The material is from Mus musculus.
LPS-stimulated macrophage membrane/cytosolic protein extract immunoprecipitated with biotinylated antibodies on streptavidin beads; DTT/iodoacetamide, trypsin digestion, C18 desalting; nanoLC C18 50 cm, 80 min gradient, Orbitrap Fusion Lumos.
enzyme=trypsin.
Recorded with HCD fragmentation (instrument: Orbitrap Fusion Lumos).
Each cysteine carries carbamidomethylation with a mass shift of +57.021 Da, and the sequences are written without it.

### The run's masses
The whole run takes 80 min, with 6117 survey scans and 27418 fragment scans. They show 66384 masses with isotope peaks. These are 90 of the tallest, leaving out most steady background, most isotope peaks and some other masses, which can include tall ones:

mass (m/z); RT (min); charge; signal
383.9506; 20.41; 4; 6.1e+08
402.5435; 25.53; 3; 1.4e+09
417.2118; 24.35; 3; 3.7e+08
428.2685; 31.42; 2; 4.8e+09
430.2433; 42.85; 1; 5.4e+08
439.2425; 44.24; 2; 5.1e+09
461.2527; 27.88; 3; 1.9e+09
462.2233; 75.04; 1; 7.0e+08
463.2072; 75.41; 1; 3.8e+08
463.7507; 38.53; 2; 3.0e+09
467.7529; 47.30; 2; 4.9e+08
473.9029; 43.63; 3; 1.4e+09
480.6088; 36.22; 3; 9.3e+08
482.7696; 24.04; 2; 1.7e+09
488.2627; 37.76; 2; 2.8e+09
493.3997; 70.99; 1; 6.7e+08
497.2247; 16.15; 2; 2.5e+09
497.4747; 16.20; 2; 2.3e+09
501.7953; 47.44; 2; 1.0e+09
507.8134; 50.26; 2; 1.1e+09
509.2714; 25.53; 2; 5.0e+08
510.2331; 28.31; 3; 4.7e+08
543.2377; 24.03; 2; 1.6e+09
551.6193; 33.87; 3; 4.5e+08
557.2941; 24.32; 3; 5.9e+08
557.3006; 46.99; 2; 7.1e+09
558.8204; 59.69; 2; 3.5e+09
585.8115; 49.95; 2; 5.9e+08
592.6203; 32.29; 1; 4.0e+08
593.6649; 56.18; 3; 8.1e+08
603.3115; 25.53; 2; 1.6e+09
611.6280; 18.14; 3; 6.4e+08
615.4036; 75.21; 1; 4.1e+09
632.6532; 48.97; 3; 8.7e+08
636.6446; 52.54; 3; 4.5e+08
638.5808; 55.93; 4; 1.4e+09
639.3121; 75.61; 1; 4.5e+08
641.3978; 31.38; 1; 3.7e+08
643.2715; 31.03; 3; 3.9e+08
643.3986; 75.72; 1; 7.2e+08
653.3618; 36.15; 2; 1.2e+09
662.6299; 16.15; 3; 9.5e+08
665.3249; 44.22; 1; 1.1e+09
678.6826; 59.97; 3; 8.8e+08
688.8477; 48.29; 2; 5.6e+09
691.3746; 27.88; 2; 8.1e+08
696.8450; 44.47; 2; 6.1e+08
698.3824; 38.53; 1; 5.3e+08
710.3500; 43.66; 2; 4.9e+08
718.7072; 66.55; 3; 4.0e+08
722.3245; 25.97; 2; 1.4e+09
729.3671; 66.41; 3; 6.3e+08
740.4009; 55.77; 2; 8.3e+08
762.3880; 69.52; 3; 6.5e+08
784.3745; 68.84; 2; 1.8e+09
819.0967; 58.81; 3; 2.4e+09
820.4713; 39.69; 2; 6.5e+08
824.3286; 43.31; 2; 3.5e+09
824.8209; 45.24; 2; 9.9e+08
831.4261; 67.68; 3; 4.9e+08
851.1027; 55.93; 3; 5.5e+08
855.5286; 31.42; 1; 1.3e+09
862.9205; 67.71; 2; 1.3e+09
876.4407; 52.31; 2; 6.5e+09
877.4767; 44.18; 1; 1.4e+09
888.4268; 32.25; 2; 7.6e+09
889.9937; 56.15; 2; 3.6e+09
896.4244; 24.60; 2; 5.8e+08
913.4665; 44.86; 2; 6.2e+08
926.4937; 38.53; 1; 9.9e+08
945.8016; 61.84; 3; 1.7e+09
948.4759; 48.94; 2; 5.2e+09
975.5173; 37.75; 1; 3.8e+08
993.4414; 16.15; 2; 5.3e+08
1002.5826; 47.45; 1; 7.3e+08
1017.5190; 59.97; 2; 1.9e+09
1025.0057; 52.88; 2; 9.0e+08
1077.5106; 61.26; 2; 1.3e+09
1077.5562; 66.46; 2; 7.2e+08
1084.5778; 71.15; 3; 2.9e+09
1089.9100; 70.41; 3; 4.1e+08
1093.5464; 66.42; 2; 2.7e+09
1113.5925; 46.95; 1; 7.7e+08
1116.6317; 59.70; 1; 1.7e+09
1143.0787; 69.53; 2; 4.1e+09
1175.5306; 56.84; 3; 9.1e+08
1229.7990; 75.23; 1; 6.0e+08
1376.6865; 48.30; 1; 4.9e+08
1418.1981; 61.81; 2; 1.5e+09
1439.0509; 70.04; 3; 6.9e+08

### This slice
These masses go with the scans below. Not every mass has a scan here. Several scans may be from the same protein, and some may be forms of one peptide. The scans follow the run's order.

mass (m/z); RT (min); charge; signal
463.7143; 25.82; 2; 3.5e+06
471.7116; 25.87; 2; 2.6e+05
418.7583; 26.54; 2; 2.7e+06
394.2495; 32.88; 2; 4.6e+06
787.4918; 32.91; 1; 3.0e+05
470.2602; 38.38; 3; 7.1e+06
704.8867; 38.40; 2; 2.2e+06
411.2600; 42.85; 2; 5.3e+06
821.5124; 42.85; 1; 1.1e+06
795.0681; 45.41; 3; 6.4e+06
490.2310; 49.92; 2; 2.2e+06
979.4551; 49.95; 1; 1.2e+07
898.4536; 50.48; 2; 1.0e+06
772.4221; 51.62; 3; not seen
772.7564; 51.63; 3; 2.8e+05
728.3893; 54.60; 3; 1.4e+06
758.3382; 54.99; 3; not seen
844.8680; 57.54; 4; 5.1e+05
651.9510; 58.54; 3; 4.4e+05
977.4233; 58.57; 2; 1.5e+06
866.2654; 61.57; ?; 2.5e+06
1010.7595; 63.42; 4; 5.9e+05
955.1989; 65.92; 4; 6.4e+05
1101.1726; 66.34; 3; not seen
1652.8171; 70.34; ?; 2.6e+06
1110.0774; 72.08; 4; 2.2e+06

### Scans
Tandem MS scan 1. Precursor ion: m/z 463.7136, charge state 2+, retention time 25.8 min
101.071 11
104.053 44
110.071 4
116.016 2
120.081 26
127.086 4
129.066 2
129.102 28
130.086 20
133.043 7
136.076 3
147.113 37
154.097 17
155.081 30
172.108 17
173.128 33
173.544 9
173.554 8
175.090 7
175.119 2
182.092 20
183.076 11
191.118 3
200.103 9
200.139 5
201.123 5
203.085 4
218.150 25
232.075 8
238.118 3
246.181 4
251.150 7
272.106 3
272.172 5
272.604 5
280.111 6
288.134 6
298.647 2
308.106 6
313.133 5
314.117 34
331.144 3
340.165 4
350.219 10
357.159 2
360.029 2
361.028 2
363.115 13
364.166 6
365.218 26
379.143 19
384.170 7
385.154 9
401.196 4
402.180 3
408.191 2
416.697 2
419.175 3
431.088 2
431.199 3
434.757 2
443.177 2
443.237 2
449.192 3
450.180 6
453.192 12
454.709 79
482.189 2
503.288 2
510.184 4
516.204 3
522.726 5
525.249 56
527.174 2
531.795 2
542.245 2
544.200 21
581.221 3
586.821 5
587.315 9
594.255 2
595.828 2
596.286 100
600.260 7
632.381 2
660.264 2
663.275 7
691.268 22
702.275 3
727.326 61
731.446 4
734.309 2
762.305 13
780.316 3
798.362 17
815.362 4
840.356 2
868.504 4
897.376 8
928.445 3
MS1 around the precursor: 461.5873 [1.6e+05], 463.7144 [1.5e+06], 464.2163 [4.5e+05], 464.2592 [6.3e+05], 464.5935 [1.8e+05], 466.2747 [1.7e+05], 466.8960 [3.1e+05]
Fragment annotation:
| m/z | ion |
|---|---|
| 147.113 | y1 +K |
| 218.150 | y2 +A |
| 365.218 | y3 +F |
| 525.249 | y4 +C |
| 596.286 | y5 +A |
| 298.647 | y5++ |
| 727.326 | y6 +M |
| 364.166 | y6++ |
| 798.362 | y7 +A |
| 200.103 | b2 +QA |
| 331.144 | b3 +M |
| 402.180 | b4 +A |
| 780.316 | b7 +CFA |
| 129.102 | y1-H2O |
| 130.086 | y1-NH3 |
| 200.139 | y2-H2O |
| 201.123 | y2-NH3 |
| 182.092 | b2-H2O |
| 183.076 | b2-NH3 |
| 313.133 | b3-H2O |
| 314.117 | b3-NH3 |
| 384.170 | b4-H2O |
| 385.154 | b4-NH3 |
| 544.200 | b5-H2O |
| 691.268 | b6-H2O |
| 762.305 | b7-H2O |
| 101.071 | a1 |
| 172.108 | a2 |
| 454.709 | precursor-H2O++ |
| 175.090 | internal AM-CO |
| 203.085 | internal AM |
| 232.075 | internal AC |
| 280.111 | internal CF-CO |
| 308.106 | internal CF |
| 363.115 | internal MAC |
| 379.143 | internal ACF |
| 450.180 | internal ACFA |
| 510.184 | internal MACF |
| 104.053 | imm(M) |
| 120.081 | imm(F) |
| 133.043 | imm(C(cam)) |
Call: QAMACFAK
Conf.: 99%
From: Antiviral innate immune response effector IFIT1 (Ifit1, Q64282)

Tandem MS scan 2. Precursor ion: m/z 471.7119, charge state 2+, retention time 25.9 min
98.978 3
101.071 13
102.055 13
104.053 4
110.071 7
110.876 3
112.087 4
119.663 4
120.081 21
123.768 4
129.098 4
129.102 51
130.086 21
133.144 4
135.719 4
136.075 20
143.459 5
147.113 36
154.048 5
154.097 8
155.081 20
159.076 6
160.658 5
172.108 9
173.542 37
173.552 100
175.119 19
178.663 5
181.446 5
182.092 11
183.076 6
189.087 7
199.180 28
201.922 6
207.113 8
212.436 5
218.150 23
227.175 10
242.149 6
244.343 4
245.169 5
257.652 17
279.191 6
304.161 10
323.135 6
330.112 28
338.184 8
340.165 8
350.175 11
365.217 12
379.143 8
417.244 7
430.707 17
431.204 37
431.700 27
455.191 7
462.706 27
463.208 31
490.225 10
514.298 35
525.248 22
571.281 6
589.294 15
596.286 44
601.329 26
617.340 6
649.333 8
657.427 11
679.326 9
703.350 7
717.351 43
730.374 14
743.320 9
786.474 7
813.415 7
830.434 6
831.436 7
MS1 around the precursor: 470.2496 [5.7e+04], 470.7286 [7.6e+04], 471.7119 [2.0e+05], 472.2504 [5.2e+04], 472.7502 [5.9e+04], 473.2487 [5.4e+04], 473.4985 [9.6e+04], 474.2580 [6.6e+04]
Relative to scan 1, this peptide measures about 16.00 Da heavier. The peaks in common include scan 1's y1, y2, y3, y4 and y5. Shifted by that mass: scan 1's y6 to 743.320.
Fragment annotation:
| m/z | ion |
|---|---|
| 147.113 | y1 +K |
| 218.150 | y2 +A |
| 365.217 | y3 +F |
| 525.248 | y4 +C |
| 596.286 | y5 +A |
| 743.320 | y6 +M[+15.9949] |
| 129.102 | y1-H2O |
| 130.086 | y1-NH3 |
| 679.326 | y6-CH4SO |
| 182.092 | b2-H2O |
| 183.076 | b2-NH3 |
| 330.112 | b3-NH3 |
| 101.071 | a1 |
| 172.108 | a2 |
| 462.706 | precursor-H2O++ |
| 379.143 | internal ACF |
| 104.053 | imm(M) |
| 120.081 | imm(F) |
| 463.208 | precursor-H2O++ M+1 |
Call: QAM[+15.9949]ACFAK
Conf.: 99%
From: Antiviral innate immune response effector IFIT1 (Ifit1, Q64282)

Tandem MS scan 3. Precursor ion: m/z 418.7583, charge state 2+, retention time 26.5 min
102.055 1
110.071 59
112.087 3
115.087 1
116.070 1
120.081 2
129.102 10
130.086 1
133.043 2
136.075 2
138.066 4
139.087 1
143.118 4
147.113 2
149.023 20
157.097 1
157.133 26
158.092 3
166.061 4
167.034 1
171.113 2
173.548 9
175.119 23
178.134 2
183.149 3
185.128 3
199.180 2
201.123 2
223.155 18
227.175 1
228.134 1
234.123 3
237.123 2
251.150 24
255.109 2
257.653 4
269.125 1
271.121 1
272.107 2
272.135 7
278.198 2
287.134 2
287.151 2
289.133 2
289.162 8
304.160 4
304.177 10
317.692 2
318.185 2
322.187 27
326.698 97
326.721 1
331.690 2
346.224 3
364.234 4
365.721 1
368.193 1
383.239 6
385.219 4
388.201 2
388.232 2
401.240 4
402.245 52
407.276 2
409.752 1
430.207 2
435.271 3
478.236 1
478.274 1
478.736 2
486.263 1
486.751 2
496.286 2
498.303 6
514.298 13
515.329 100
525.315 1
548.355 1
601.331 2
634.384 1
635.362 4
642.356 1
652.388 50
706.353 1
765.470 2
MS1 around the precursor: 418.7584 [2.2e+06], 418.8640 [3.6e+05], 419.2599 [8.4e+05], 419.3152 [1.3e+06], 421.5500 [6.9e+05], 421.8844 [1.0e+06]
Fragment annotation:
| m/z | ion |
|---|---|
| 175.119 | y1 +R |
| 289.162 | y2 +N |
| 402.245 | y3 +L |
| 515.329 | y4 +L |
| 652.388 | y5 +H |
| 326.698 | y5++ |
| 765.470 | y6 +L |
| 383.239 | y6++ |
| 185.128 | b2 +AL |
| 322.187 | b3 +H |
| 435.271 | b4 +L |
| 548.355 | b5 +L |
| 158.092 | y1-NH3 |
| 272.135 | y2-NH3 |
| 385.219 | y3-NH3 |
| 498.303 | y4-NH3 |
| 635.362 | y5-NH3 |
| 318.185 | y5-NH3++ |
| 304.177 | b3-H2O |
| 157.133 | a2 |
| 407.276 | a4 |
| 409.752 | precursor-H2O++ |
| 199.180 | internal LL-CO |
| 223.155 | internal LH-CO |
| 227.175 | internal LL |
| 228.134 | internal LN |
| 251.150 | internal LH |
| 364.234 | internal LHL |
| 478.274 | internal HLLN |
| 110.071 | imm(H) |
| 112.087 | imm(R-NH3) |
Call: ALHLLNR
Conf.: 99%
From: Antiviral innate immune response effector IFIT1 (Ifit1, Q64282)

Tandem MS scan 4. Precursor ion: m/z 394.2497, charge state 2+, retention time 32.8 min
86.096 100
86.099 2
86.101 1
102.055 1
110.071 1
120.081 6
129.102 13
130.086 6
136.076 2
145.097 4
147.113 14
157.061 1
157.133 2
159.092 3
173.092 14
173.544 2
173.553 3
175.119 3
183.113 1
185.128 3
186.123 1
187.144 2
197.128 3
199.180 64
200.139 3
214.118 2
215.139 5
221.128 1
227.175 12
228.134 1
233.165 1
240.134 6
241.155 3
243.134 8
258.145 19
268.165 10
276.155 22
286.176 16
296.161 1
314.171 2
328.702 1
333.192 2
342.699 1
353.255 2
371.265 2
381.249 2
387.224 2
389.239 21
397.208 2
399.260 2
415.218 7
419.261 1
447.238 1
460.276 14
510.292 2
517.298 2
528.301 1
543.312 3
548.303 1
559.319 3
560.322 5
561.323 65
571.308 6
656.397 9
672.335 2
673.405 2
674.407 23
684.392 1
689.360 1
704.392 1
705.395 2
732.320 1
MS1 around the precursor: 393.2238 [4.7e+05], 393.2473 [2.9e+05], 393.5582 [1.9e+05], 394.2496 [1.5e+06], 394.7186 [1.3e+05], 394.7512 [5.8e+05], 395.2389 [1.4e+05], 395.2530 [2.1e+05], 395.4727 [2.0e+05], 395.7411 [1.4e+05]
Fragment annotation:
| m/z | ion |
|---|---|
| 147.113 | y1 +K |
| 276.155 | y2 +E |
| 389.239 | y3 +L |
| 460.276 | y4 +A |
| 561.323 | y5 +T |
| 674.407 | y6 +L |
| 227.175 | b2 +LL |
| 399.260 | b4 +TA |
| 129.102 | y1-H2O |
| 130.086 | y1-NH3 |
| 258.145 | y2-H2O |
| 543.312 | y5-H2O |
| 656.397 | y6-H2O |
| 328.702 | y6-H2O++ |
| 381.249 | b4-H2O |
| 199.180 | a2 |
| 371.265 | a4 |
| 145.097 | internal TA-CO |
| 157.133 | internal AL-CO |
| 173.092 | internal TA |
| 185.128 | internal AL |
| 187.144 | internal LT-CO |
| 197.128 | internal LT-H2O |
| 215.139 | internal LT |
| 243.134 | internal LE |
| 268.165 | internal LTA-H2O |
| 286.176 | internal LTA |
| 296.161 | internal ALE-H2O |
| 314.171 | internal ALE |
| 415.218 | internal TALE |
| 86.096 | imm(L/I) |
| 102.055 | imm(E) |
Call: LLTALEK
Conf.: 95%
From: Antiviral innate immune response effector IFIT1 (Ifit1, Q64282) (or a close relative)

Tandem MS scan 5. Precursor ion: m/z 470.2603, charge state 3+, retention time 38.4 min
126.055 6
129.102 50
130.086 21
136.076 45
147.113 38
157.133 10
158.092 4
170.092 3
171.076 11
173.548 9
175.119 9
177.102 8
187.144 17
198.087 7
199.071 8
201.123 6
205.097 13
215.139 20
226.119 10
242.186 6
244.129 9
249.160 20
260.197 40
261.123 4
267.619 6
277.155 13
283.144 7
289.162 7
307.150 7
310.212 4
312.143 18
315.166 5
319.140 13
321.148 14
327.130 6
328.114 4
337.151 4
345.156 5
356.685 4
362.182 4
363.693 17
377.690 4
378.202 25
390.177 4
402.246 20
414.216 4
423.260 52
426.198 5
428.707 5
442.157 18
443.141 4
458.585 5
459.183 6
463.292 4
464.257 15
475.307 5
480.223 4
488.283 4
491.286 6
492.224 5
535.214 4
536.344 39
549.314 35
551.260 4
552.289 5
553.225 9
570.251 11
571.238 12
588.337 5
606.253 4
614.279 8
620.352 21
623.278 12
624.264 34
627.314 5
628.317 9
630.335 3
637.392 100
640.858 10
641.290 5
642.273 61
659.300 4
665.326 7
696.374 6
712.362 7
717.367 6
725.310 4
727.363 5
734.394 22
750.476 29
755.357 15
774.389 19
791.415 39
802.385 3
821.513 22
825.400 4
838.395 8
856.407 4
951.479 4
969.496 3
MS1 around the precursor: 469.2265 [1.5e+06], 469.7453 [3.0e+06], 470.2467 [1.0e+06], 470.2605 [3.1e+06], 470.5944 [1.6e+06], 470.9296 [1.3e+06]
Fragment annotation:
| m/z | ion |
|---|---|
| 147.113 | y1 +K |
| 260.197 | y2 +L |
| 423.260 | y3 +Y |
| 536.344 | y4 +L |
| 637.392 | y5 +T |
| 750.476 | y6 +I |
| 821.513 | y7 +A |
| 475.307 | y8++ +K |
| 640.858 | y11++ +SED |
| 659.300 | b6 |
| 129.102 | y1-H2O |
| 130.086 | y1-NH3 |
| 242.186 | y2-H2O |
| 588.337 | y10-H2O++ |
| 198.087 | b2-H2O |
| 199.071 | b2-NH3 |
| 327.130 | b3-H2O |
| 328.114 | b3-NH3 |
| 442.157 | b4-H2O |
| 443.141 | b4-NH3 |
| 570.251 | b5-H2O |
| 571.238 | b5-NH3 |
| 641.290 | b6-H2O |
| 642.273 | b6-NH3 |
| 321.148 | b6-H2O++ |
| 755.357 | b7-NH3 |
| 377.690 | b7-H2O++ |
| 856.407 | b8-NH3 |
| 428.707 | b8-NH3++ |
| 969.496 | b9-NH3 |
| 464.257 | precursor-H2O+++ |
| 187.144 | internal IT-CO |
| 215.139 | internal IT |
| 244.129 | internal DK |
| 249.160 | internal LY-CO |
| 277.155 | internal LY |
| 315.166 | internal DKA |
| 378.202 | internal TLY |
| 491.286 | internal ITLY |
| 136.076 | imm(Y) |
Call: QSEDKAITLYLK
Conf.: 99%
From: Antiviral innate immune response effector IFIT1 (Ifit1, Q64282)
Probably co-isolated: FGNAFLNR [z=2] - y1 175.119, b2 205.097, y2 289.162, b3 319.140, b4 390.177, y3 402.246, y4 549.314, y5 620.352, y6 734.394, y7 791.415

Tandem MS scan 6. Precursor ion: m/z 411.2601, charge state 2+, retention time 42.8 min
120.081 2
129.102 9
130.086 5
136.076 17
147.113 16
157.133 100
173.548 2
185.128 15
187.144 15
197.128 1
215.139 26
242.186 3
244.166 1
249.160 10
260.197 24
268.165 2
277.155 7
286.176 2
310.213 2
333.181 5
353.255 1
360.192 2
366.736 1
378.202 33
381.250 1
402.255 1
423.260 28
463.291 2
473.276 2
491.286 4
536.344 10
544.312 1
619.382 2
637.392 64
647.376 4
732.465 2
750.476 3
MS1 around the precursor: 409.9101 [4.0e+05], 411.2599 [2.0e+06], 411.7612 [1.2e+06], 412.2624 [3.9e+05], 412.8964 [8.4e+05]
Against scan 5, this peptide measures about 587.25 Da lighter. Recurring here: that scan's y1, y2, y3, y4, y5 and y6.
Fragment annotation:
| m/z | ion |
|---|---|
| 147.113 | y1 +K |
| 260.197 | y2 +L |
| 423.260 | y3 +Y |
| 536.344 | y4 +L |
| 637.392 | y5 +T |
| 750.476 | y6 +I |
| 185.128 | b2 +AI |
| 286.176 | b3 +T |
| 129.102 | y1-H2O |
| 130.086 | y1-NH3 |
| 242.186 | y2-H2O |
| 619.382 | y5-H2O |
| 732.465 | y6-H2O |
| 366.736 | y6-H2O++ |
| 268.165 | b3-H2O |
| 381.250 | b4-H2O |
| 544.312 | b5-H2O |
| 157.133 | a2 |
| 402.255 | precursor-H2O++ |
| 187.144 | internal IT-CO |
| 197.128 | internal IT-H2O |
| 215.139 | internal IT |
| 249.160 | internal LY-CO |
| 277.155 | internal LY |
| 360.192 | internal TLY-H2O |
| 378.202 | internal TLY |
| 491.286 | internal ITLY |
| 136.076 | imm(Y) |
Call: AITLYLK
Conf.: 99%
From: Antiviral innate immune response effector IFIT1 (Ifit1, Q64282)

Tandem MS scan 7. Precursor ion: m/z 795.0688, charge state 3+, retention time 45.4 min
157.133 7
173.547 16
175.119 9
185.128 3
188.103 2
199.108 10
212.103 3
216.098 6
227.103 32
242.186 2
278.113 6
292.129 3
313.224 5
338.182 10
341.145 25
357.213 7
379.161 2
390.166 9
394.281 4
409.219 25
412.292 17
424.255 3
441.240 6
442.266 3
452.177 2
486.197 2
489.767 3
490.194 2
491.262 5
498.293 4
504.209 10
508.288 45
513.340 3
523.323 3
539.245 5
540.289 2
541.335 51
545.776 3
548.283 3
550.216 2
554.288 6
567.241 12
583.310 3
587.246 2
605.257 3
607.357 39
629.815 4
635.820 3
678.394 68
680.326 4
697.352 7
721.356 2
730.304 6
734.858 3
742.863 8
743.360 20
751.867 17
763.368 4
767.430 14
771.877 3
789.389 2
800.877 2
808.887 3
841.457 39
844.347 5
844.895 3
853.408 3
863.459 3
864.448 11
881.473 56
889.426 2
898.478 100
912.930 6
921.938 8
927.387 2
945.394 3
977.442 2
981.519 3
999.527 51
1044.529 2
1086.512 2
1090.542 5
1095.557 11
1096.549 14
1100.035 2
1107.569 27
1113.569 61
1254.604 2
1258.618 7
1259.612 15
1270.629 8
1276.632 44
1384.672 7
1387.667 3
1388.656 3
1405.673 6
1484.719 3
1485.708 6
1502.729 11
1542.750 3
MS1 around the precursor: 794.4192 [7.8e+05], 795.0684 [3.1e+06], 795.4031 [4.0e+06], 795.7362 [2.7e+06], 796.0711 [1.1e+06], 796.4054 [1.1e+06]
Fragment annotation:
| m/z | ion |
|---|---|
| 175.119 | y1 +R |
| 338.182 | y2 +Y |
| 409.219 | y3 +A |
| 508.288 | y4 +V |
| 607.357 | y5 +V |
| 678.394 | y6 +A |
| 841.457 | y7 +Y |
| 898.478 | y8 +G |
| 999.527 | y9 +T |
| 1113.569 | y10 +N |
| 1276.632 | y11 +Y |
| 1405.673 | y12 +E |
| 1502.729 | y13 +P |
| 751.867 | y13++ |
| 808.887 | y14++ +N |
| 921.938 | y16++ +PE |
| 1100.035 | y19++ +KVE |
| 185.128 | b2 +AL |
| 313.224 | b3 +K |
| 412.292 | b4 +V |
| 541.335 | b5 +E |
| 767.430 | b7 +PE |
| 881.473 | b8 +N |
| 441.240 | b8++ |
| 489.767 | b9++ +P |
| 1107.569 | b10 +E |
| 554.288 | b10++ |
| 1270.629 | b11 +Y |
| 635.820 | b11++ |
| 1384.672 | b12 +N |
| 743.360 | b13++ +T |
| 1542.750 | b14 +G |
| 771.877 | b14++ |
| 853.408 | b15++ +Y |
| 491.262 | y4-NH3 |
| 981.519 | y9-H2O |
| 1095.557 | y10-H2O |
| 1096.549 | y10-NH3 |
| 548.283 | y10-H2O++ |
| 1258.618 | y11-H2O |
| 1259.612 | y11-NH3 |
| 629.815 | y11-H2O++ |
| 1387.667 | y12-H2O |
| 1388.656 | y12-NH3 |
| 1484.719 | y13-H2O |
| 742.863 | y13-H2O++ |
| 912.930 | y16-H2O++ |
| 394.281 | b4-H2O |
| 523.323 | b5-H2O |
| 863.459 | b8-H2O |
| 864.448 | b8-NH3 |
| 1090.542 | b10-NH3 |
| 545.776 | b10-NH3++ |
| 734.858 | b13-NH3++ |
| 763.368 | b14-NH3++ |
| 844.895 | b15-NH3++ |
| 157.133 | a2 |
| 513.340 | a5 |
| 789.389 | precursor-NH3+++ |
| 188.103 | internal NT-CO |
| 199.108 | internal EP-CO |
| 212.103 | internal NP |
| 216.098 | internal NT |
| 227.103 | internal EP |
| 242.186 | internal LK |
| 278.113 | internal YN |
| 292.129 | internal GYA |
| 341.145 | internal PEN |
| 357.213 | internal KVE |
| 379.161 | internal YNT |
| 390.166 | internal PEY |
| 504.209 | internal NPEY |
| 567.241 | internal PENPE |
| 605.257 | internal PEYNT |
| 730.304 | internal PENPEY |
Call: ALKVEPENPEYNTGYAVVAYR
Conf.: 99%
From: Antiviral innate immune response effector IFIT1 (Ifit1, Q64282)

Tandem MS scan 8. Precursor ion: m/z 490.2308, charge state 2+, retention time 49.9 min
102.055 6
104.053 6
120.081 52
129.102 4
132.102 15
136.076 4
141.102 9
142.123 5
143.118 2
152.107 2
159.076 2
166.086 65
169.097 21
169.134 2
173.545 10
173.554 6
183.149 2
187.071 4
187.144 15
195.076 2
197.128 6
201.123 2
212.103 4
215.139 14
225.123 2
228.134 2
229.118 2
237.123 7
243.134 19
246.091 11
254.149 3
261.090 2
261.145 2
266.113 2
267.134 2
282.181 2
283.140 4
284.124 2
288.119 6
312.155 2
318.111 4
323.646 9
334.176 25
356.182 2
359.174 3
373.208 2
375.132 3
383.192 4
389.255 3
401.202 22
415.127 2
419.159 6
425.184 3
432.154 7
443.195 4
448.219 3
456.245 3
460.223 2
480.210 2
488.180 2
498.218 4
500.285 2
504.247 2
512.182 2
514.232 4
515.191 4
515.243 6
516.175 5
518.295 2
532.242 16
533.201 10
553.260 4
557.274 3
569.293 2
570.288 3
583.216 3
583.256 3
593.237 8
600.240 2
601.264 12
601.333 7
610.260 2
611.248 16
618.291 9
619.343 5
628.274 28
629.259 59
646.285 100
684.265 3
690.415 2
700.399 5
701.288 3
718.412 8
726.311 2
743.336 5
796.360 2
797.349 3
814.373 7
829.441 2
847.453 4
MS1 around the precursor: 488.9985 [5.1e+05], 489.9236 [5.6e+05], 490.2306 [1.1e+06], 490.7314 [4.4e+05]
Fragment annotation:
| m/z | ion |
|---|---|
| 166.086 | y1 +F |
| 237.123 | y2 +A |
| 334.176 | y3 +P |
| 448.219 | y4 +N |
| 215.139 | b2 +LT |
| 401.202 | b4 +GE |
| 532.242 | b5 +M |
| 646.285 | b6 +N |
| 743.336 | b7 +P |
| 814.373 | b8 +A |
| 197.128 | b2-H2O |
| 254.149 | b3-H2O |
| 383.192 | b4-H2O |
| 514.232 | b5-H2O |
| 628.274 | b6-H2O |
| 629.259 | b6-NH3 |
| 726.311 | b7-NH3 |
| 796.360 | b8-H2O |
| 797.349 | b8-NH3 |
| 187.144 | a2 |
| 373.208 | a4 |
| 504.247 | a5 |
| 618.291 | a6 |
| 141.102 | internal PA-CO |
| 159.076 | internal TG |
| 169.097 | internal PA |
| 187.071 | internal GE |
| 212.103 | internal NP |
| 246.091 | internal MN |
| 261.090 | internal EM |
| 283.140 | internal NPA |
| 288.119 | internal TGE |
| 318.111 | internal GEM |
| 375.132 | internal EMN |
| 419.159 | internal TGEM |
| 432.154 | internal GEMN |
| 102.055 | imm(E) |
| 104.053 | imm(M) |
| 120.081 | imm(F) |
Call: LTGEMNPAF
Conf.: 99%
From: Antiviral innate immune response effector IFIT1 (Ifit1, Q64282)

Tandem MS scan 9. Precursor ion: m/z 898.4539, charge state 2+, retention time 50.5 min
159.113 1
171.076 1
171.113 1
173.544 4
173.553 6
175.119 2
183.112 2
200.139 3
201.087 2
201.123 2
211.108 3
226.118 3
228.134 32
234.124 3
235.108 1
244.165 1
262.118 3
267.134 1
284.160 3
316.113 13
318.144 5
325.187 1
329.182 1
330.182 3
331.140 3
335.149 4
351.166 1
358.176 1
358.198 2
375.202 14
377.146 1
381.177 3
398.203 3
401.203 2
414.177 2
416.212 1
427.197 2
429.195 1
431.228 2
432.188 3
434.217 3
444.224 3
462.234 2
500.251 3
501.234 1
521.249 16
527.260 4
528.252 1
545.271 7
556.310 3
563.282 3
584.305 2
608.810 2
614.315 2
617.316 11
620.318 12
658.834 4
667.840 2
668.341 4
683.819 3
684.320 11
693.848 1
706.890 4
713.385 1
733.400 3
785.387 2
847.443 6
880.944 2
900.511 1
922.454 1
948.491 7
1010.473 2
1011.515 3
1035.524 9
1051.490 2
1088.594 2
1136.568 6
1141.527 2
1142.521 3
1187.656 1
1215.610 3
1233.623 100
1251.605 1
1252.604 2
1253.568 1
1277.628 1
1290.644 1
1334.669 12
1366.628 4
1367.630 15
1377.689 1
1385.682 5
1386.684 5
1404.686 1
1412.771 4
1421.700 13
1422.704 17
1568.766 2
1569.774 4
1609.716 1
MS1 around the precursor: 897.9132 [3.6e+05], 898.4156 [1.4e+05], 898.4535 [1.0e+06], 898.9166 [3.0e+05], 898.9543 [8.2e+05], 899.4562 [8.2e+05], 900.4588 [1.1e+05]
Fragment annotation:
| m/z | ion |
|---|---|
| 948.491 | y8 |
| 1233.623 | y11 +AVD |
| 617.316 | y11++ |
| 1568.766 | y14 +STF |
| 228.134 | b2 +NL |
| 416.212 | b4 +ST |
| 563.282 | b5 +F |
| 1215.610 | y11-H2O |
| 211.108 | b2-NH3 |
| 398.203 | b4-H2O |
| 545.271 | b5-H2O |
| 200.139 | a2 |
Call: NLSTFAVDGKDCKVNK
Conf.: 90%
From: Glutamine amidotransferase-like class 1 domain-containing protein 3, mitochondrial (Gatd3, Q9D172)

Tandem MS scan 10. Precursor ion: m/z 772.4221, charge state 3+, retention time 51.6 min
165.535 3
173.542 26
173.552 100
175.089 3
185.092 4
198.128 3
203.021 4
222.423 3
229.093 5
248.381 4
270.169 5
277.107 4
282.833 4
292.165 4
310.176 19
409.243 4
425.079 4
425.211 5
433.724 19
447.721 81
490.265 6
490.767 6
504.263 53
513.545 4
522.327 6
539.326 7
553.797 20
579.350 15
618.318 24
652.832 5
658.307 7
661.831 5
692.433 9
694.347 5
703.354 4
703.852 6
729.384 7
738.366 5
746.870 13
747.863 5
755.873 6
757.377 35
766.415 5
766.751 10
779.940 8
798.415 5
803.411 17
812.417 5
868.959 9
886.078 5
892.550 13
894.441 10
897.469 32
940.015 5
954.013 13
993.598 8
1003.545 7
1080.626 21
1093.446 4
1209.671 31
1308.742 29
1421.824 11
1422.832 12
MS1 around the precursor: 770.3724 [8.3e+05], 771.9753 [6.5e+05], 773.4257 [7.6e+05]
Fragment annotation:
| m/z | ion |
|---|---|
| 310.176 | y2 +YK |
| 409.243 | y3 +V |
| 522.327 | y4 +L |
| 579.350 | y5 +G |
| 692.433 | y6 +L |
| 892.550 | y8 +SL |
| 993.598 | y9 +T |
| 1080.626 | y10 +S |
| 1209.671 | y11 +E |
| 1308.742 | y12 +V |
| 1421.824 | y13 +L |
| 779.940 | y14++ +H |
| 658.307 | b5 |
| 757.377 | b6 +V |
| 894.441 | b7 +H |
| 447.721 | b7++ |
| 504.263 | b8++ +L |
| 553.797 | b9++ +V |
| 618.318 | b10++ +E |
| 661.831 | b11++ +S |
| 755.873 | b13++ +TS |
| 812.417 | b14++ +L |
| 868.959 | b15++ +L |
| 897.469 | b16++ +G |
| 954.013 | b17++ +L |
| 1003.545 | b18++ +V |
| 292.165 | y2-H2O |
| 652.832 | b11-H2O++ |
| 703.354 | b12-H2O++ |
| 746.870 | b13-H2O++ |
| 803.411 | b14-H2O++ |
| 729.384 | a6 |
| 766.415 | precursor-H2O+++ |
| 766.751 | precursor-NH3+++ |
| 703.852 | b12-H2O++ M+1 |
| 1422.832 | y13 M+1 |
Call: RVCQNVHLVESTSLLGLVYK
Conf.: 99%
From: Antiviral innate immune response effector IFIT1 (Ifit1, Q64282)

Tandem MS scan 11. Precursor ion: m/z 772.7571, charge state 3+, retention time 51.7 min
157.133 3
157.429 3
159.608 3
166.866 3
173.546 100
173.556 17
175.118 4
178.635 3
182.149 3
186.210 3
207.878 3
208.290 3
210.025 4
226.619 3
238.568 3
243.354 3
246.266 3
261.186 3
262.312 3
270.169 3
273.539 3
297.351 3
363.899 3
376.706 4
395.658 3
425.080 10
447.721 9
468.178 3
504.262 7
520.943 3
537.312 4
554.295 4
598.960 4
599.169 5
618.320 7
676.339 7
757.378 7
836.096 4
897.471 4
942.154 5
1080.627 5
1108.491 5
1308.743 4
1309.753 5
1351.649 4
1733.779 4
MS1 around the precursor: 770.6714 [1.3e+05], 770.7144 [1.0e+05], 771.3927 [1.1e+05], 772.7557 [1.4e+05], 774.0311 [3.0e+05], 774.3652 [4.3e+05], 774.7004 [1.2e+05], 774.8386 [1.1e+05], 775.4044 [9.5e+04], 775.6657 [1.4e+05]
Fragment annotation:
| m/z | ion |
|---|---|
| 1080.627 | y10 |
| 1308.743 | y12 +VE |
| 757.378 | b6 |
| 447.721 | b7++ +H |
| 504.262 | b8++ +L |
| 618.320 | b10++ +VE |
| 897.471 | b16++ |
| 1309.753 | y12 M+1 |
Call: RVCQNVHLVESTSLLGLVYK isolated at M+1
Conf.: 85%
Next best: something else 15%
From: Antiviral innate immune response effector IFIT1 (Ifit1, Q64282)

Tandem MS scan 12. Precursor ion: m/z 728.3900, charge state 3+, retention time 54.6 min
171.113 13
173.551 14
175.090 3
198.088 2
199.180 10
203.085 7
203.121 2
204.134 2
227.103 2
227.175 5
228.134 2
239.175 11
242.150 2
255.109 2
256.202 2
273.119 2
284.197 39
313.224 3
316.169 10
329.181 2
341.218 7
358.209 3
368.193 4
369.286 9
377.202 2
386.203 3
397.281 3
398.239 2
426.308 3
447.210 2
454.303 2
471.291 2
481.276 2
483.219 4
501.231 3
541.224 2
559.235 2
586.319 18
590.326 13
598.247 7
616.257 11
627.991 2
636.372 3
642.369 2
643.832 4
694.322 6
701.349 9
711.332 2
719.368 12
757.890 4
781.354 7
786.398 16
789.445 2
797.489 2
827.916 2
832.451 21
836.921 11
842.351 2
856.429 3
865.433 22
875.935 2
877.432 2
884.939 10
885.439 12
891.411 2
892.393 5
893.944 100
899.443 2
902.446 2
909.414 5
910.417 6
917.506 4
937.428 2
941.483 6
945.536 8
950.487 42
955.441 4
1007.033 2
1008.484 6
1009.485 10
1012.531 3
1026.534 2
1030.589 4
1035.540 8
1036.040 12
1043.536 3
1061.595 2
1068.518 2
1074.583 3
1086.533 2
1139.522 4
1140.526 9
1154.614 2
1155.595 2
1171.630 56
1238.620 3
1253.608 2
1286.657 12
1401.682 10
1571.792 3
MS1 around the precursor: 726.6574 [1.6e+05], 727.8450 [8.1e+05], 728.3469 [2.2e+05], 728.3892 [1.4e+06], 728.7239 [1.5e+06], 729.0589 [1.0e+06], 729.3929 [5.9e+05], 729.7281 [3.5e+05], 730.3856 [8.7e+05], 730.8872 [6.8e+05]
Fragment annotation:
| m/z | ion |
|---|---|
| 377.202 | y3 +TEK |
| 590.326 | y5 +GR |
| 719.368 | y6 +E |
| 832.451 | y7 +L |
| 945.536 | y8 +I |
| 1074.583 | y9 +E |
| 1171.630 | y10 +P |
| 586.319 | y10++ |
| 1286.657 | y11 +D |
| 643.832 | y11++ |
| 1401.682 | y12 +D |
| 701.349 | y12++ |
| 757.890 | y13++ +L |
| 1571.792 | y14 +G |
| 786.398 | y14++ |
| 836.921 | y15++ +T |
| 865.433 | y16++ +G |
| 893.944 | y17++ +G |
| 950.487 | y18++ +I |
| 1007.033 | y19++ +I |
| 1035.540 | y20++ +G |
| 171.113 | b2 +IG |
| 284.197 | b3 +I |
| 397.281 | b4 +I |
| 454.303 | b5 +G |
| 1012.531 | b11 |
| 1238.620 | b13 +PE |
| 1154.614 | y10-NH3 |
| 827.916 | y15-H2O++ |
| 856.429 | y16-H2O++ |
| 884.939 | y17-H2O++ |
| 885.439 | y17-NH3++ |
| 941.483 | y18-H2O++ |
| 1026.534 | y20-H2O++ |
| 256.202 | a3 |
| 369.286 | a4 |
| 426.308 | a5 |
| 199.180 | internal II-CO |
| 227.103 | internal PE |
| 227.175 | internal II |
| 228.134 | internal IGG |
| 273.119 | internal GGTG |
| 329.181 | internal IGGT |
| 341.218 | internal GIIG |
| 1036.040 | y20++ M+1 |
Call: IGIIGGTGLDDPEILEGRTEK
Conf.: 99%
From: S-methyl-5'-thioadenosine phosphorylase (Mtap, Q9CQ65)
Probably co-isolated: MAIMVQSPMFDGK [z=2] - b2 203.085, y2 204.134, b3 316.169, b4 447.210, y6 694.322, y7 781.354, y8 909.414, y9 1008.484, y10 1139.522

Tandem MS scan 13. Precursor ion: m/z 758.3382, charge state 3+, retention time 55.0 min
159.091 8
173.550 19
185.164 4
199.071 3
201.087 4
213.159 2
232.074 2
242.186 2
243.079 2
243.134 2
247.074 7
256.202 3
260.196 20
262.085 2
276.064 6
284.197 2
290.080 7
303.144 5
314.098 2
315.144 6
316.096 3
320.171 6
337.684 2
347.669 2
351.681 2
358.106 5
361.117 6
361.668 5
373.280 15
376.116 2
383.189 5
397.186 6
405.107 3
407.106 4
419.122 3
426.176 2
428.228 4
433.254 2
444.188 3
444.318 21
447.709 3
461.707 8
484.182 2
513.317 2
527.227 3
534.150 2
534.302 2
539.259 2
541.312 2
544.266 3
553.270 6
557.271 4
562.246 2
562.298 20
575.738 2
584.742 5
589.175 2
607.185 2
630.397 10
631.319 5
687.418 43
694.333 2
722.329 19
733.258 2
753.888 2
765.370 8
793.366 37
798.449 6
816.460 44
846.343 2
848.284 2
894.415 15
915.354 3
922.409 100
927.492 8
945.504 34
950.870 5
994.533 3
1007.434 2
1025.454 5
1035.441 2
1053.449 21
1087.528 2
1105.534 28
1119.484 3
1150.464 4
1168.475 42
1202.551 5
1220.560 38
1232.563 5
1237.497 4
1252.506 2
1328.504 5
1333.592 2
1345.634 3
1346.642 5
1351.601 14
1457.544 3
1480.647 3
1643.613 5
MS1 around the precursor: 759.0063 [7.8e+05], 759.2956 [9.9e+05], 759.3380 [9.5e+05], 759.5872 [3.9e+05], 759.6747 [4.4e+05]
Fragment annotation:
| m/z | ion |
|---|---|
| 260.196 | y2 +LK |
| 373.280 | y3 +L |
| 444.318 | y4 +A |
| 630.397 | y5 +W |
| 687.418 | y6 +G |
| 816.460 | y7 +E |
| 945.504 | y8 +E |
| 1105.534 | y9 +C |
| 553.270 | y9++ |
| 1220.560 | y10 +D |
| 1351.601 | y11 +M |
| 1480.647 | y12 +E |
| 320.171 | b2 +YR |
| 433.254 | b3 +L |
| 562.298 | b4 +E |
| 722.329 | b5 +C |
| 361.668 | b5++ |
| 793.366 | b6 +A |
| 397.186 | b6++ |
| 922.409 | b7 +E |
| 461.707 | b7++ |
| 1053.449 | b8 +M |
| 527.227 | b8++ |
| 1168.475 | b9 +D |
| 584.742 | b9++ |
| 1328.504 | b10 +C |
| 1457.544 | b11 +E |
| 1643.613 | b13 +EG |
| 915.354 | b14++ +W |
| 950.870 | b15++ +A |
| 242.186 | y2-H2O |
| 798.449 | y7-H2O |
| 927.492 | y8-H2O |
| 1087.528 | y9-H2O |
| 544.266 | y9-H2O++ |
| 1202.551 | y10-H2O |
| 1333.592 | y11-H2O |
| 303.144 | b2-NH3 |
| 1035.441 | b8-H2O |
| 1150.464 | b9-H2O |
| 575.738 | b9-H2O++ |
| 534.302 | a4 |
| 694.333 | a5 |
| 765.370 | a6 |
| 894.415 | a7 |
| 1025.454 | a8 |
| 201.087 | internal AE |
| 232.074 | internal CA |
| 243.134 | internal LE |
| 247.074 | internal MD |
| 262.085 | internal EC-CO |
| 276.064 | internal DC |
| 290.080 | internal EC |
| 315.144 | internal GWA |
| 358.106 | internal EMD-H2O |
| 361.117 | internal ECA |
| 376.116 | internal EMD |
| 405.107 | internal DCE |
| 407.106 | internal MDC |
| 419.122 | internal CEE |
| 428.228 | internal GWAL |
| 444.188 | internal EGWA |
| 534.150 | internal DCEE |
| 159.091 | imm(W) |
Call: YRLECAEMDCEEGWALLK
Conf.: 98%
From: Antiviral innate immune response effector IFIT1 (Ifit1, Q64282)

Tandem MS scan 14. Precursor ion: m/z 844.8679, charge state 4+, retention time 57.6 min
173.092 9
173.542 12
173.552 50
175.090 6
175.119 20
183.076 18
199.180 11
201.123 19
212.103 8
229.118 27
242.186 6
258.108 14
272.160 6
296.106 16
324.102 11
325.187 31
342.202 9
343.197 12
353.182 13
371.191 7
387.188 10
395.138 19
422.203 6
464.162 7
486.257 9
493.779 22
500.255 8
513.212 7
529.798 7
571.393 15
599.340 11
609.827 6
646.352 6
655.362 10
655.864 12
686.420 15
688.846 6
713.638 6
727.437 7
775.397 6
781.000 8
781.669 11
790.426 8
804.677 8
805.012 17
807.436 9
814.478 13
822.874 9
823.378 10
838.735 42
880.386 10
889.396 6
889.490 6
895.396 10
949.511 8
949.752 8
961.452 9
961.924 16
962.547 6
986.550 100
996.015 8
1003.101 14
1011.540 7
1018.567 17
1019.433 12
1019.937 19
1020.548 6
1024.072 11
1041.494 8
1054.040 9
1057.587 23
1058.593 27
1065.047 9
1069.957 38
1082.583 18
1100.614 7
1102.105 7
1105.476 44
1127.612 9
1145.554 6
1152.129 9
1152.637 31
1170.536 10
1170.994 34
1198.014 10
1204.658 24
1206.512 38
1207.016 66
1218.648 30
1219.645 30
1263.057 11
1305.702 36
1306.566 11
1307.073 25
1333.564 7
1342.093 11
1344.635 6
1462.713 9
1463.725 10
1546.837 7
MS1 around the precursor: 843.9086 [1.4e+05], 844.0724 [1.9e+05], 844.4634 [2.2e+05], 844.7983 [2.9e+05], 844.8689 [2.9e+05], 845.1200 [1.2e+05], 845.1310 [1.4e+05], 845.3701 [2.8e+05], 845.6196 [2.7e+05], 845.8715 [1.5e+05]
Fragment annotation:
| m/z | ion |
|---|---|
| 646.352 | y7 |
| 775.397 | y8 +E |
| 1041.494 | y10 +HE |
| 1170.536 | y11 +E |
| 822.874 | y14++ +CWK |
| 880.386 | y15++ +D |
| 961.924 | y16++ +Y |
| 1019.433 | y17++ +D |
| 1069.957 | y18++ +T |
| 713.638 | y18+++ |
| 1105.476 | y19++ +A |
| 1170.994 | y20++ +M |
| 781.000 | y20+++ |
| 1206.512 | y21++ +A |
| 804.677 | y21+++ |
| 1263.057 | y22++ +I |
| 1306.566 | y23++ +S |
| 1342.093 | y24++ +A |
| 258.108 | b3 +EAG |
| 371.191 | b4 +I |
| 1198.014 | y21-NH3++ |
| 1333.564 | y24-NH3++ |
| 183.076 | b2-H2O |
| 353.182 | b4-H2O |
| 513.212 | b5-H2O |
| 173.092 | a2 |
| 343.197 | a4 |
| 272.160 | internal ASI |
| 387.188 | internal EAVS |
| 395.138 | internal CYA |
| 805.012 | y21+++ M+1 |
| 823.378 | y14++ M+1 |
| 1019.937 | y17++ M+1 |
| 1207.016 | y21++ M+1 |
| 1307.073 | y23++ M+1 |
Call: EAGICYASIAMATDYDCWKEHEEAVSVDGV
Conf.: 99%
From: S-methyl-5'-thioadenosine phosphorylase (Mtap, Q9CQ65)

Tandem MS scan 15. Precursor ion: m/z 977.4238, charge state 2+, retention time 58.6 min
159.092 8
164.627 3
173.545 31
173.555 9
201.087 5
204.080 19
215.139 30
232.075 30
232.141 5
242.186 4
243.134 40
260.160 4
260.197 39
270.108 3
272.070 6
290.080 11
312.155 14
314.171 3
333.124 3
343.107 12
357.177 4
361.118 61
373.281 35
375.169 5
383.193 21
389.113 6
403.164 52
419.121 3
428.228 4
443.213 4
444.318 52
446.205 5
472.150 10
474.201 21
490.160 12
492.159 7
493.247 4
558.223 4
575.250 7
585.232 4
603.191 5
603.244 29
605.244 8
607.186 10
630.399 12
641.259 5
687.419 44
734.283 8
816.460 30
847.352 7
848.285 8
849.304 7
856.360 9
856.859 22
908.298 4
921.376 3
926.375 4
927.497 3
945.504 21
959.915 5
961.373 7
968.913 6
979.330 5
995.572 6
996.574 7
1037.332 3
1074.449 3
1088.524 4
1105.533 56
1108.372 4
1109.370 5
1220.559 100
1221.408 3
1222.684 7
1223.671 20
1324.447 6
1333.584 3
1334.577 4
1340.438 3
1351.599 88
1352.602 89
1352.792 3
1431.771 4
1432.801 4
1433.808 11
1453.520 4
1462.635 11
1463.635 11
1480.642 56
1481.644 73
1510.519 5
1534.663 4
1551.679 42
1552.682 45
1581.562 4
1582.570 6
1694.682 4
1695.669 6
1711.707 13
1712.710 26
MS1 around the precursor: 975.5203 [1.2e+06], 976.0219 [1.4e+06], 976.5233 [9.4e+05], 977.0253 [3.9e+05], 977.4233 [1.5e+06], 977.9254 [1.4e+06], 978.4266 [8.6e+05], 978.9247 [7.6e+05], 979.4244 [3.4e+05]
Against scan 13, the neutral mass is about 319.16 Da lighter. Recurring here: that scan's y5, y6, y7, y8, y9, y10, y11 and y12. Shifted by that mass: that scan's b4 to 243.134 (b2 here), b5 to 403.164 (b3 here), b6 to 474.201 (b4 here), b7 to 603.244 (b5 here), b8 to 734.283 (b6 here).
Fragment annotation:
| m/z | ion |
|---|---|
| 260.197 | y2 +LK |
| 373.281 | y3 +L |
| 444.318 | y4 +A |
| 630.399 | y5 +W |
| 687.419 | y6 +G |
| 816.460 | y7 +E |
| 945.504 | y8 +E |
| 1105.533 | y9 +C |
| 1220.559 | y10 +D |
| 1351.599 | y11 +M |
| 1480.642 | y12 +E |
| 1551.679 | y13 +A |
| 1711.707 | y14 +C |
| 856.360 | y14++ |
| 243.134 | b2 +LE |
| 403.164 | b3 +C |
| 474.201 | b4 +A |
| 603.244 | b5 +E |
| 734.283 | b6 +M |
| 849.304 | b7 +D |
| 1324.447 | b11 |
| 1510.519 | b12 +W |
| 1581.562 | b13 +A |
| 242.186 | y2-H2O |
| 927.497 | y8-H2O |
| 1333.584 | y11-H2O |
| 1334.577 | y11-NH3 |
| 1462.635 | y12-H2O |
| 1534.663 | y13-NH3 |
| 847.352 | y14-H2O++ |
| 585.232 | b5-H2O |
| 215.139 | a2 |
| 375.169 | a3 |
| 446.205 | a4 |
| 575.250 | a5 |
| 968.913 | precursor-NH3++ |
| 201.087 | internal AE |
| 204.080 | internal CA-CO |
| 232.075 | internal CA |
| 272.070 | internal EC-H2O |
| 290.080 | internal EC |
| 343.107 | internal ECA-H2O |
| 361.118 | internal ECA |
| 419.121 | internal CEE |
| 428.228 | internal GWAL |
| 490.160 | internal ECAE |
| 492.159 | internal CAEM |
| 159.092 | imm(W) |
| 1352.602 | y11 M+1 |
| 1463.635 | y12-H2O M+1 |
| 1481.644 | y12 M+1 |
| 1552.682 | y13 M+1 |
| 1582.570 | b13 M+1 |
| 1712.710 | y14 M+1 |
Call: LECAEMDCEEGWALLK
Conf.: 99%
From: Antiviral innate immune response effector IFIT1 (Ifit1, Q64282)

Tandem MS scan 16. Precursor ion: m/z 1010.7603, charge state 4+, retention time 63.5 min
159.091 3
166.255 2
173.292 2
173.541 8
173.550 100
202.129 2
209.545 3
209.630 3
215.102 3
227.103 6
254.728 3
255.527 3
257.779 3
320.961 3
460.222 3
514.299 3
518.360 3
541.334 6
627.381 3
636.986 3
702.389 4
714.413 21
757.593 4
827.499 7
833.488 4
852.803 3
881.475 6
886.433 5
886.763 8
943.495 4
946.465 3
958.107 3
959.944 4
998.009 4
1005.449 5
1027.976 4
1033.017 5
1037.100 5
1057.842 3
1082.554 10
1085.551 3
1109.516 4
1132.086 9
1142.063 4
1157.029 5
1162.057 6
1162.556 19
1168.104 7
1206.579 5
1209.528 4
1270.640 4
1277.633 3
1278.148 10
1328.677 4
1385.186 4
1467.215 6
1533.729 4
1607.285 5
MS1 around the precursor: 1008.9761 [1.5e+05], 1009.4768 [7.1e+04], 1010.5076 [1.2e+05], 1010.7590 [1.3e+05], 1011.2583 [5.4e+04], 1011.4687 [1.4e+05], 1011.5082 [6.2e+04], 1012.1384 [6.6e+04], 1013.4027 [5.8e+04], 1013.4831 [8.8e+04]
Fragment annotation:
| m/z | ion |
|---|---|
| 514.299 | y4 |
| 627.381 | y5 +L |
| 714.413 | y6 +S |
| 827.499 | y7 +I |
| 1033.017 | y17++ |
| 1082.554 | y18++ +V |
| 1132.086 | y19++ +V |
| 1277.633 | y22++ +GYA |
| 1385.186 | y24++ +NT |
| 541.334 | b5 |
| 881.475 | b8 +PEN |
| 1270.640 | b11 +PEY |
| 1467.215 | b26-H2O++ |
Call: ALKVEPENPEYNTGYAVVAYRQDLDDNFISLEPLR isolated at M+1
Conf.: 85%
Next best: something else 15%
From: Antiviral innate immune response effector IFIT1 (Ifit1, Q64282)

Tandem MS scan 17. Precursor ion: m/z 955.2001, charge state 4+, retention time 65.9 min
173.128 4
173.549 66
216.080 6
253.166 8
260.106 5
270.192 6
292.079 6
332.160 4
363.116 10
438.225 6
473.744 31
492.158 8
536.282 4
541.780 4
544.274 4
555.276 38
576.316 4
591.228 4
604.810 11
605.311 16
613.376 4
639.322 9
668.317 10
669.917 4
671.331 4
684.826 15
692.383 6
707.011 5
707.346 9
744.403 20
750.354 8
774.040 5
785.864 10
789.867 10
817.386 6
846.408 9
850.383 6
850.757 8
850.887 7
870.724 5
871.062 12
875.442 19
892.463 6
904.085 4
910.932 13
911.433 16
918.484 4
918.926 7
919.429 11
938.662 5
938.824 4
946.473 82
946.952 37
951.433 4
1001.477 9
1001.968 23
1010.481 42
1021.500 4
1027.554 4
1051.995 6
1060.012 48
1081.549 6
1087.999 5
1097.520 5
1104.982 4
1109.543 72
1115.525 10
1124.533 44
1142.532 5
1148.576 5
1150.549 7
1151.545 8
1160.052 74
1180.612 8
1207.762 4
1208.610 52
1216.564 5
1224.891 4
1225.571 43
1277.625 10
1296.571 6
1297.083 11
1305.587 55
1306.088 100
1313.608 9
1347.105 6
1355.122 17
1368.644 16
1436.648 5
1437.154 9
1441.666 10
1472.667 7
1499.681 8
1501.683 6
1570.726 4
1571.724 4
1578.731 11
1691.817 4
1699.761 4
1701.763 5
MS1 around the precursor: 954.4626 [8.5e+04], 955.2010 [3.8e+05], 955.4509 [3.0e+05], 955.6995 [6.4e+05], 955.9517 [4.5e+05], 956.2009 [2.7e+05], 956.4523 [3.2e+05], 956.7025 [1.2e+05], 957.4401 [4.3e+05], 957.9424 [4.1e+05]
Fragment annotation:
| m/z | ion |
|---|---|
| 536.282 | y4 |
| 692.383 | y5 +R |
| 892.463 | y7 +AE |
| 1021.500 | y8 +E |
| 1150.549 | y9 +E |
| 1313.608 | y10 +Y |
| 1441.666 | y11 +Q |
| 1578.731 | y12 +H |
| 789.867 | y12++ |
| 1691.817 | y13 +I |
| 846.408 | y13++ |
| 910.932 | y14++ +E |
| 1010.481 | y16++ +QA |
| 1060.012 | y17++ +V |
| 707.011 | y17+++ |
| 1124.533 | y18++ +E |
| 1160.052 | y19++ +A |
| 1225.571 | y20++ +M |
| 817.386 | y20+++ |
| 1305.587 | y21++ +C |
| 870.724 | y21+++ |
| 1355.122 | y22++ +V |
| 1436.648 | y23++ +Y |
| 270.192 | b2 +LR |
| 744.403 | b6 |
| 875.442 | b7 +M |
| 438.225 | b7++ |
| 946.473 | b8 +A |
| 473.744 | b8++ |
| 1109.543 | b9 +Y |
| 555.276 | b9++ |
| 1208.610 | b10 +V |
| 604.810 | b10++ |
| 1368.644 | b11 +C |
| 684.826 | b11++ |
| 1499.681 | b12 +M |
| 1570.726 | b13 +A |
| 785.864 | b13++ |
| 1699.761 | b14 +E |
| 850.383 | b14++ |
| 1001.477 | y16-H2O++ |
| 1001.968 | y16-NH3++ |
| 1115.525 | y18-H2O++ |
| 1151.545 | y19-NH3++ |
| 1216.564 | y20-H2O++ |
| 1297.083 | y21-NH3++ |
| 253.166 | b2-NH3 |
| 918.484 | a8 |
| 1081.549 | a9 |
| 1180.612 | a10 |
| 260.106 | internal VC |
| 292.079 | internal CM |
| 363.116 | internal CMA |
| 492.158 | internal CMAE |
| 605.311 | b10++ M+1 |
| 707.346 | y17+++ M+1 |
| 850.887 | b14++ M+1 |
| 871.062 | y21+++ M+1 |
| 911.433 | y14++ M+1 |
| 1306.088 | y21++ M+1 |
| 1437.154 | y23++ M+1 |
| 1571.724 | b13 M+1 |
Call: LRPTFEMAYVCMAEVQAEIHQYEEAERNFQK
Conf.: 99%
From: Antiviral innate immune response effector IFIT1 (Ifit1, Q64282)

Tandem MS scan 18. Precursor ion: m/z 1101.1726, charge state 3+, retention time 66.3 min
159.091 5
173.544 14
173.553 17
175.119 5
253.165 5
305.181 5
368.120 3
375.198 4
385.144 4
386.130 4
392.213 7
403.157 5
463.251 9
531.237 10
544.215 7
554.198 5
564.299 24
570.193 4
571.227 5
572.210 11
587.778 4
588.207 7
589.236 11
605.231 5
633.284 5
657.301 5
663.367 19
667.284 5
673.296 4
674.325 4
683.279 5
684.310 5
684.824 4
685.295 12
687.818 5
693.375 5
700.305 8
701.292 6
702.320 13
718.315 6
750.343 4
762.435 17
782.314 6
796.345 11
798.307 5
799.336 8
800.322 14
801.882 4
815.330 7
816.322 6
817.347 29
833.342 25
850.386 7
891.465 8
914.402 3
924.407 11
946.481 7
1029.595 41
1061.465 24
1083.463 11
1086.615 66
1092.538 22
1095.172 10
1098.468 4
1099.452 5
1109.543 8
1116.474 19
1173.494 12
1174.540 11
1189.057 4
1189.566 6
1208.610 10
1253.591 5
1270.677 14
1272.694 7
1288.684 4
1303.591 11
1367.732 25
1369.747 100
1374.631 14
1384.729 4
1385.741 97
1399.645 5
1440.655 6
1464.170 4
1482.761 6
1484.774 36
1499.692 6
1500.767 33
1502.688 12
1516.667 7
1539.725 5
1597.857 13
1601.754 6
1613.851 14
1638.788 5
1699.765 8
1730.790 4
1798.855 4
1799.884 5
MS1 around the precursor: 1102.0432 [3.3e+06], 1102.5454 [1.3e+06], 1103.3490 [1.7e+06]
Fragment annotation:
| m/z | ion |
|---|---|
| 175.119 | y1 +R |
| 375.198 | y3 +AE |
| 633.284 | y5 +EE |
| 796.345 | y6 +Y |
| 924.407 | y7 +Q |
| 1061.465 | y8 +H |
| 531.237 | y8++ |
| 1174.540 | y9 +I |
| 587.778 | y9++ |
| 1303.591 | y10 +E |
| 1374.631 | y11 +A |
| 687.818 | y11++ |
| 1502.688 | y12 +Q |
| 1601.754 | y13 +V |
| 1730.790 | y14 +E |
| 946.481 | b8 |
| 1109.543 | b9 +Y |
| 1208.610 | b10 +V |
| 684.824 | b11++ +C |
| 1499.692 | b12 +M |
| 750.343 | b12++ |
| 1699.765 | b14 +AE |
| 850.386 | b14++ |
| 1189.057 | b20++ |
| 253.165 | b2-NH3 |
| 1095.172 | precursor-NH3+++ |
| 1189.566 | b20++ M+1 |
Call: LRPTFEMAYVCMAEVQAEIHQYEEAER isolated at M+1
Conf.: 99%
From: Antiviral innate immune response effector IFIT1 (Ifit1, Q64282)

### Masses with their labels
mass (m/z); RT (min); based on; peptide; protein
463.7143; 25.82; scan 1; QAMACFAK; Ifit1
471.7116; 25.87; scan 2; QAM[+15.9949]ACFAK; Ifit1
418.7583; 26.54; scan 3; ALHLLNR; Ifit1
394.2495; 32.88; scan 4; LLTALEK; Ifit1 (or a close relative)
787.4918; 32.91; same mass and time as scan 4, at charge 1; LLTALEK; Ifit1 (or a close relative)
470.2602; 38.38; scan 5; QSEDKAITLYLK; Ifit1
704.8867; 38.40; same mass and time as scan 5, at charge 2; QSEDKAITLYLK; Ifit1
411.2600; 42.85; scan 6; AITLYLK; Ifit1
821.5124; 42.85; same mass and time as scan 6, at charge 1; AITLYLK; Ifit1
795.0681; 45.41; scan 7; ALKVEPENPEYNTGYAVVAYR; Ifit1
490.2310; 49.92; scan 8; LTGEMNPAF; Ifit1
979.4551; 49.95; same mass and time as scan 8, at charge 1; LTGEMNPAF; Ifit1
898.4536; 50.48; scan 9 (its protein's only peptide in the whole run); NLSTFAVDGKDCKVNK; Gatd3 (rests on one peptide)
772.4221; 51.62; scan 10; RVCQNVHLVESTSLLGLVYK; Ifit1
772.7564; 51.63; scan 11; RVCQNVHLVESTSLLGLVYK isolated at M+1; Ifit1
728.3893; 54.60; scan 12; IGIIGGTGLDDPEILEGRTEK; Mtap
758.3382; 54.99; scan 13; YRLECAEMDCEEGWALLK; Ifit1
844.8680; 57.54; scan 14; EAGICYASIAMATDYDCWKEHEEAVSVDGV; Mtap
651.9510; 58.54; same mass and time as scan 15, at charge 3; LECAEMDCEEGWALLK; Ifit1
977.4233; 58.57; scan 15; LECAEMDCEEGWALLK; Ifit1
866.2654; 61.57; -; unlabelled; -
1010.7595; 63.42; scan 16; ALKVEPENPEYNTGYAVVAYRQDLDDNFISLEPLR isolated at M+1; Ifit1
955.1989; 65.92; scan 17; LRPTFEMAYVCMAEVQAEIHQYEEAERNFQK; Ifit1
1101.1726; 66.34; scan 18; LRPTFEMAYVCMAEVQAEIHQYEEAER isolated at M+1; Ifit1
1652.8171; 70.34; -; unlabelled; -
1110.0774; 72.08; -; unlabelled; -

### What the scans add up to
- Scans 1, 2, 3, 4, 5, 6, 7, 8, 10, 11, 13, 15, 16, 17 and 18: 13 peptides of Antiviral innate immune response effector IFIT1 (Ifit1, Q64282). These scans cover residues 131-148, 156-198, 261-267, 324-354, 382-393, 407-413, 418-437 and 455-463 of its 463 residues. 1 of the peptides could also come from a close relative.
- Scans 12 and 14: 2 peptides of S-methyl-5'-thioadenosine phosphorylase (Mtap, Q9CQ65). These scans cover residues 12-32 and 207-236 of its 283 residues.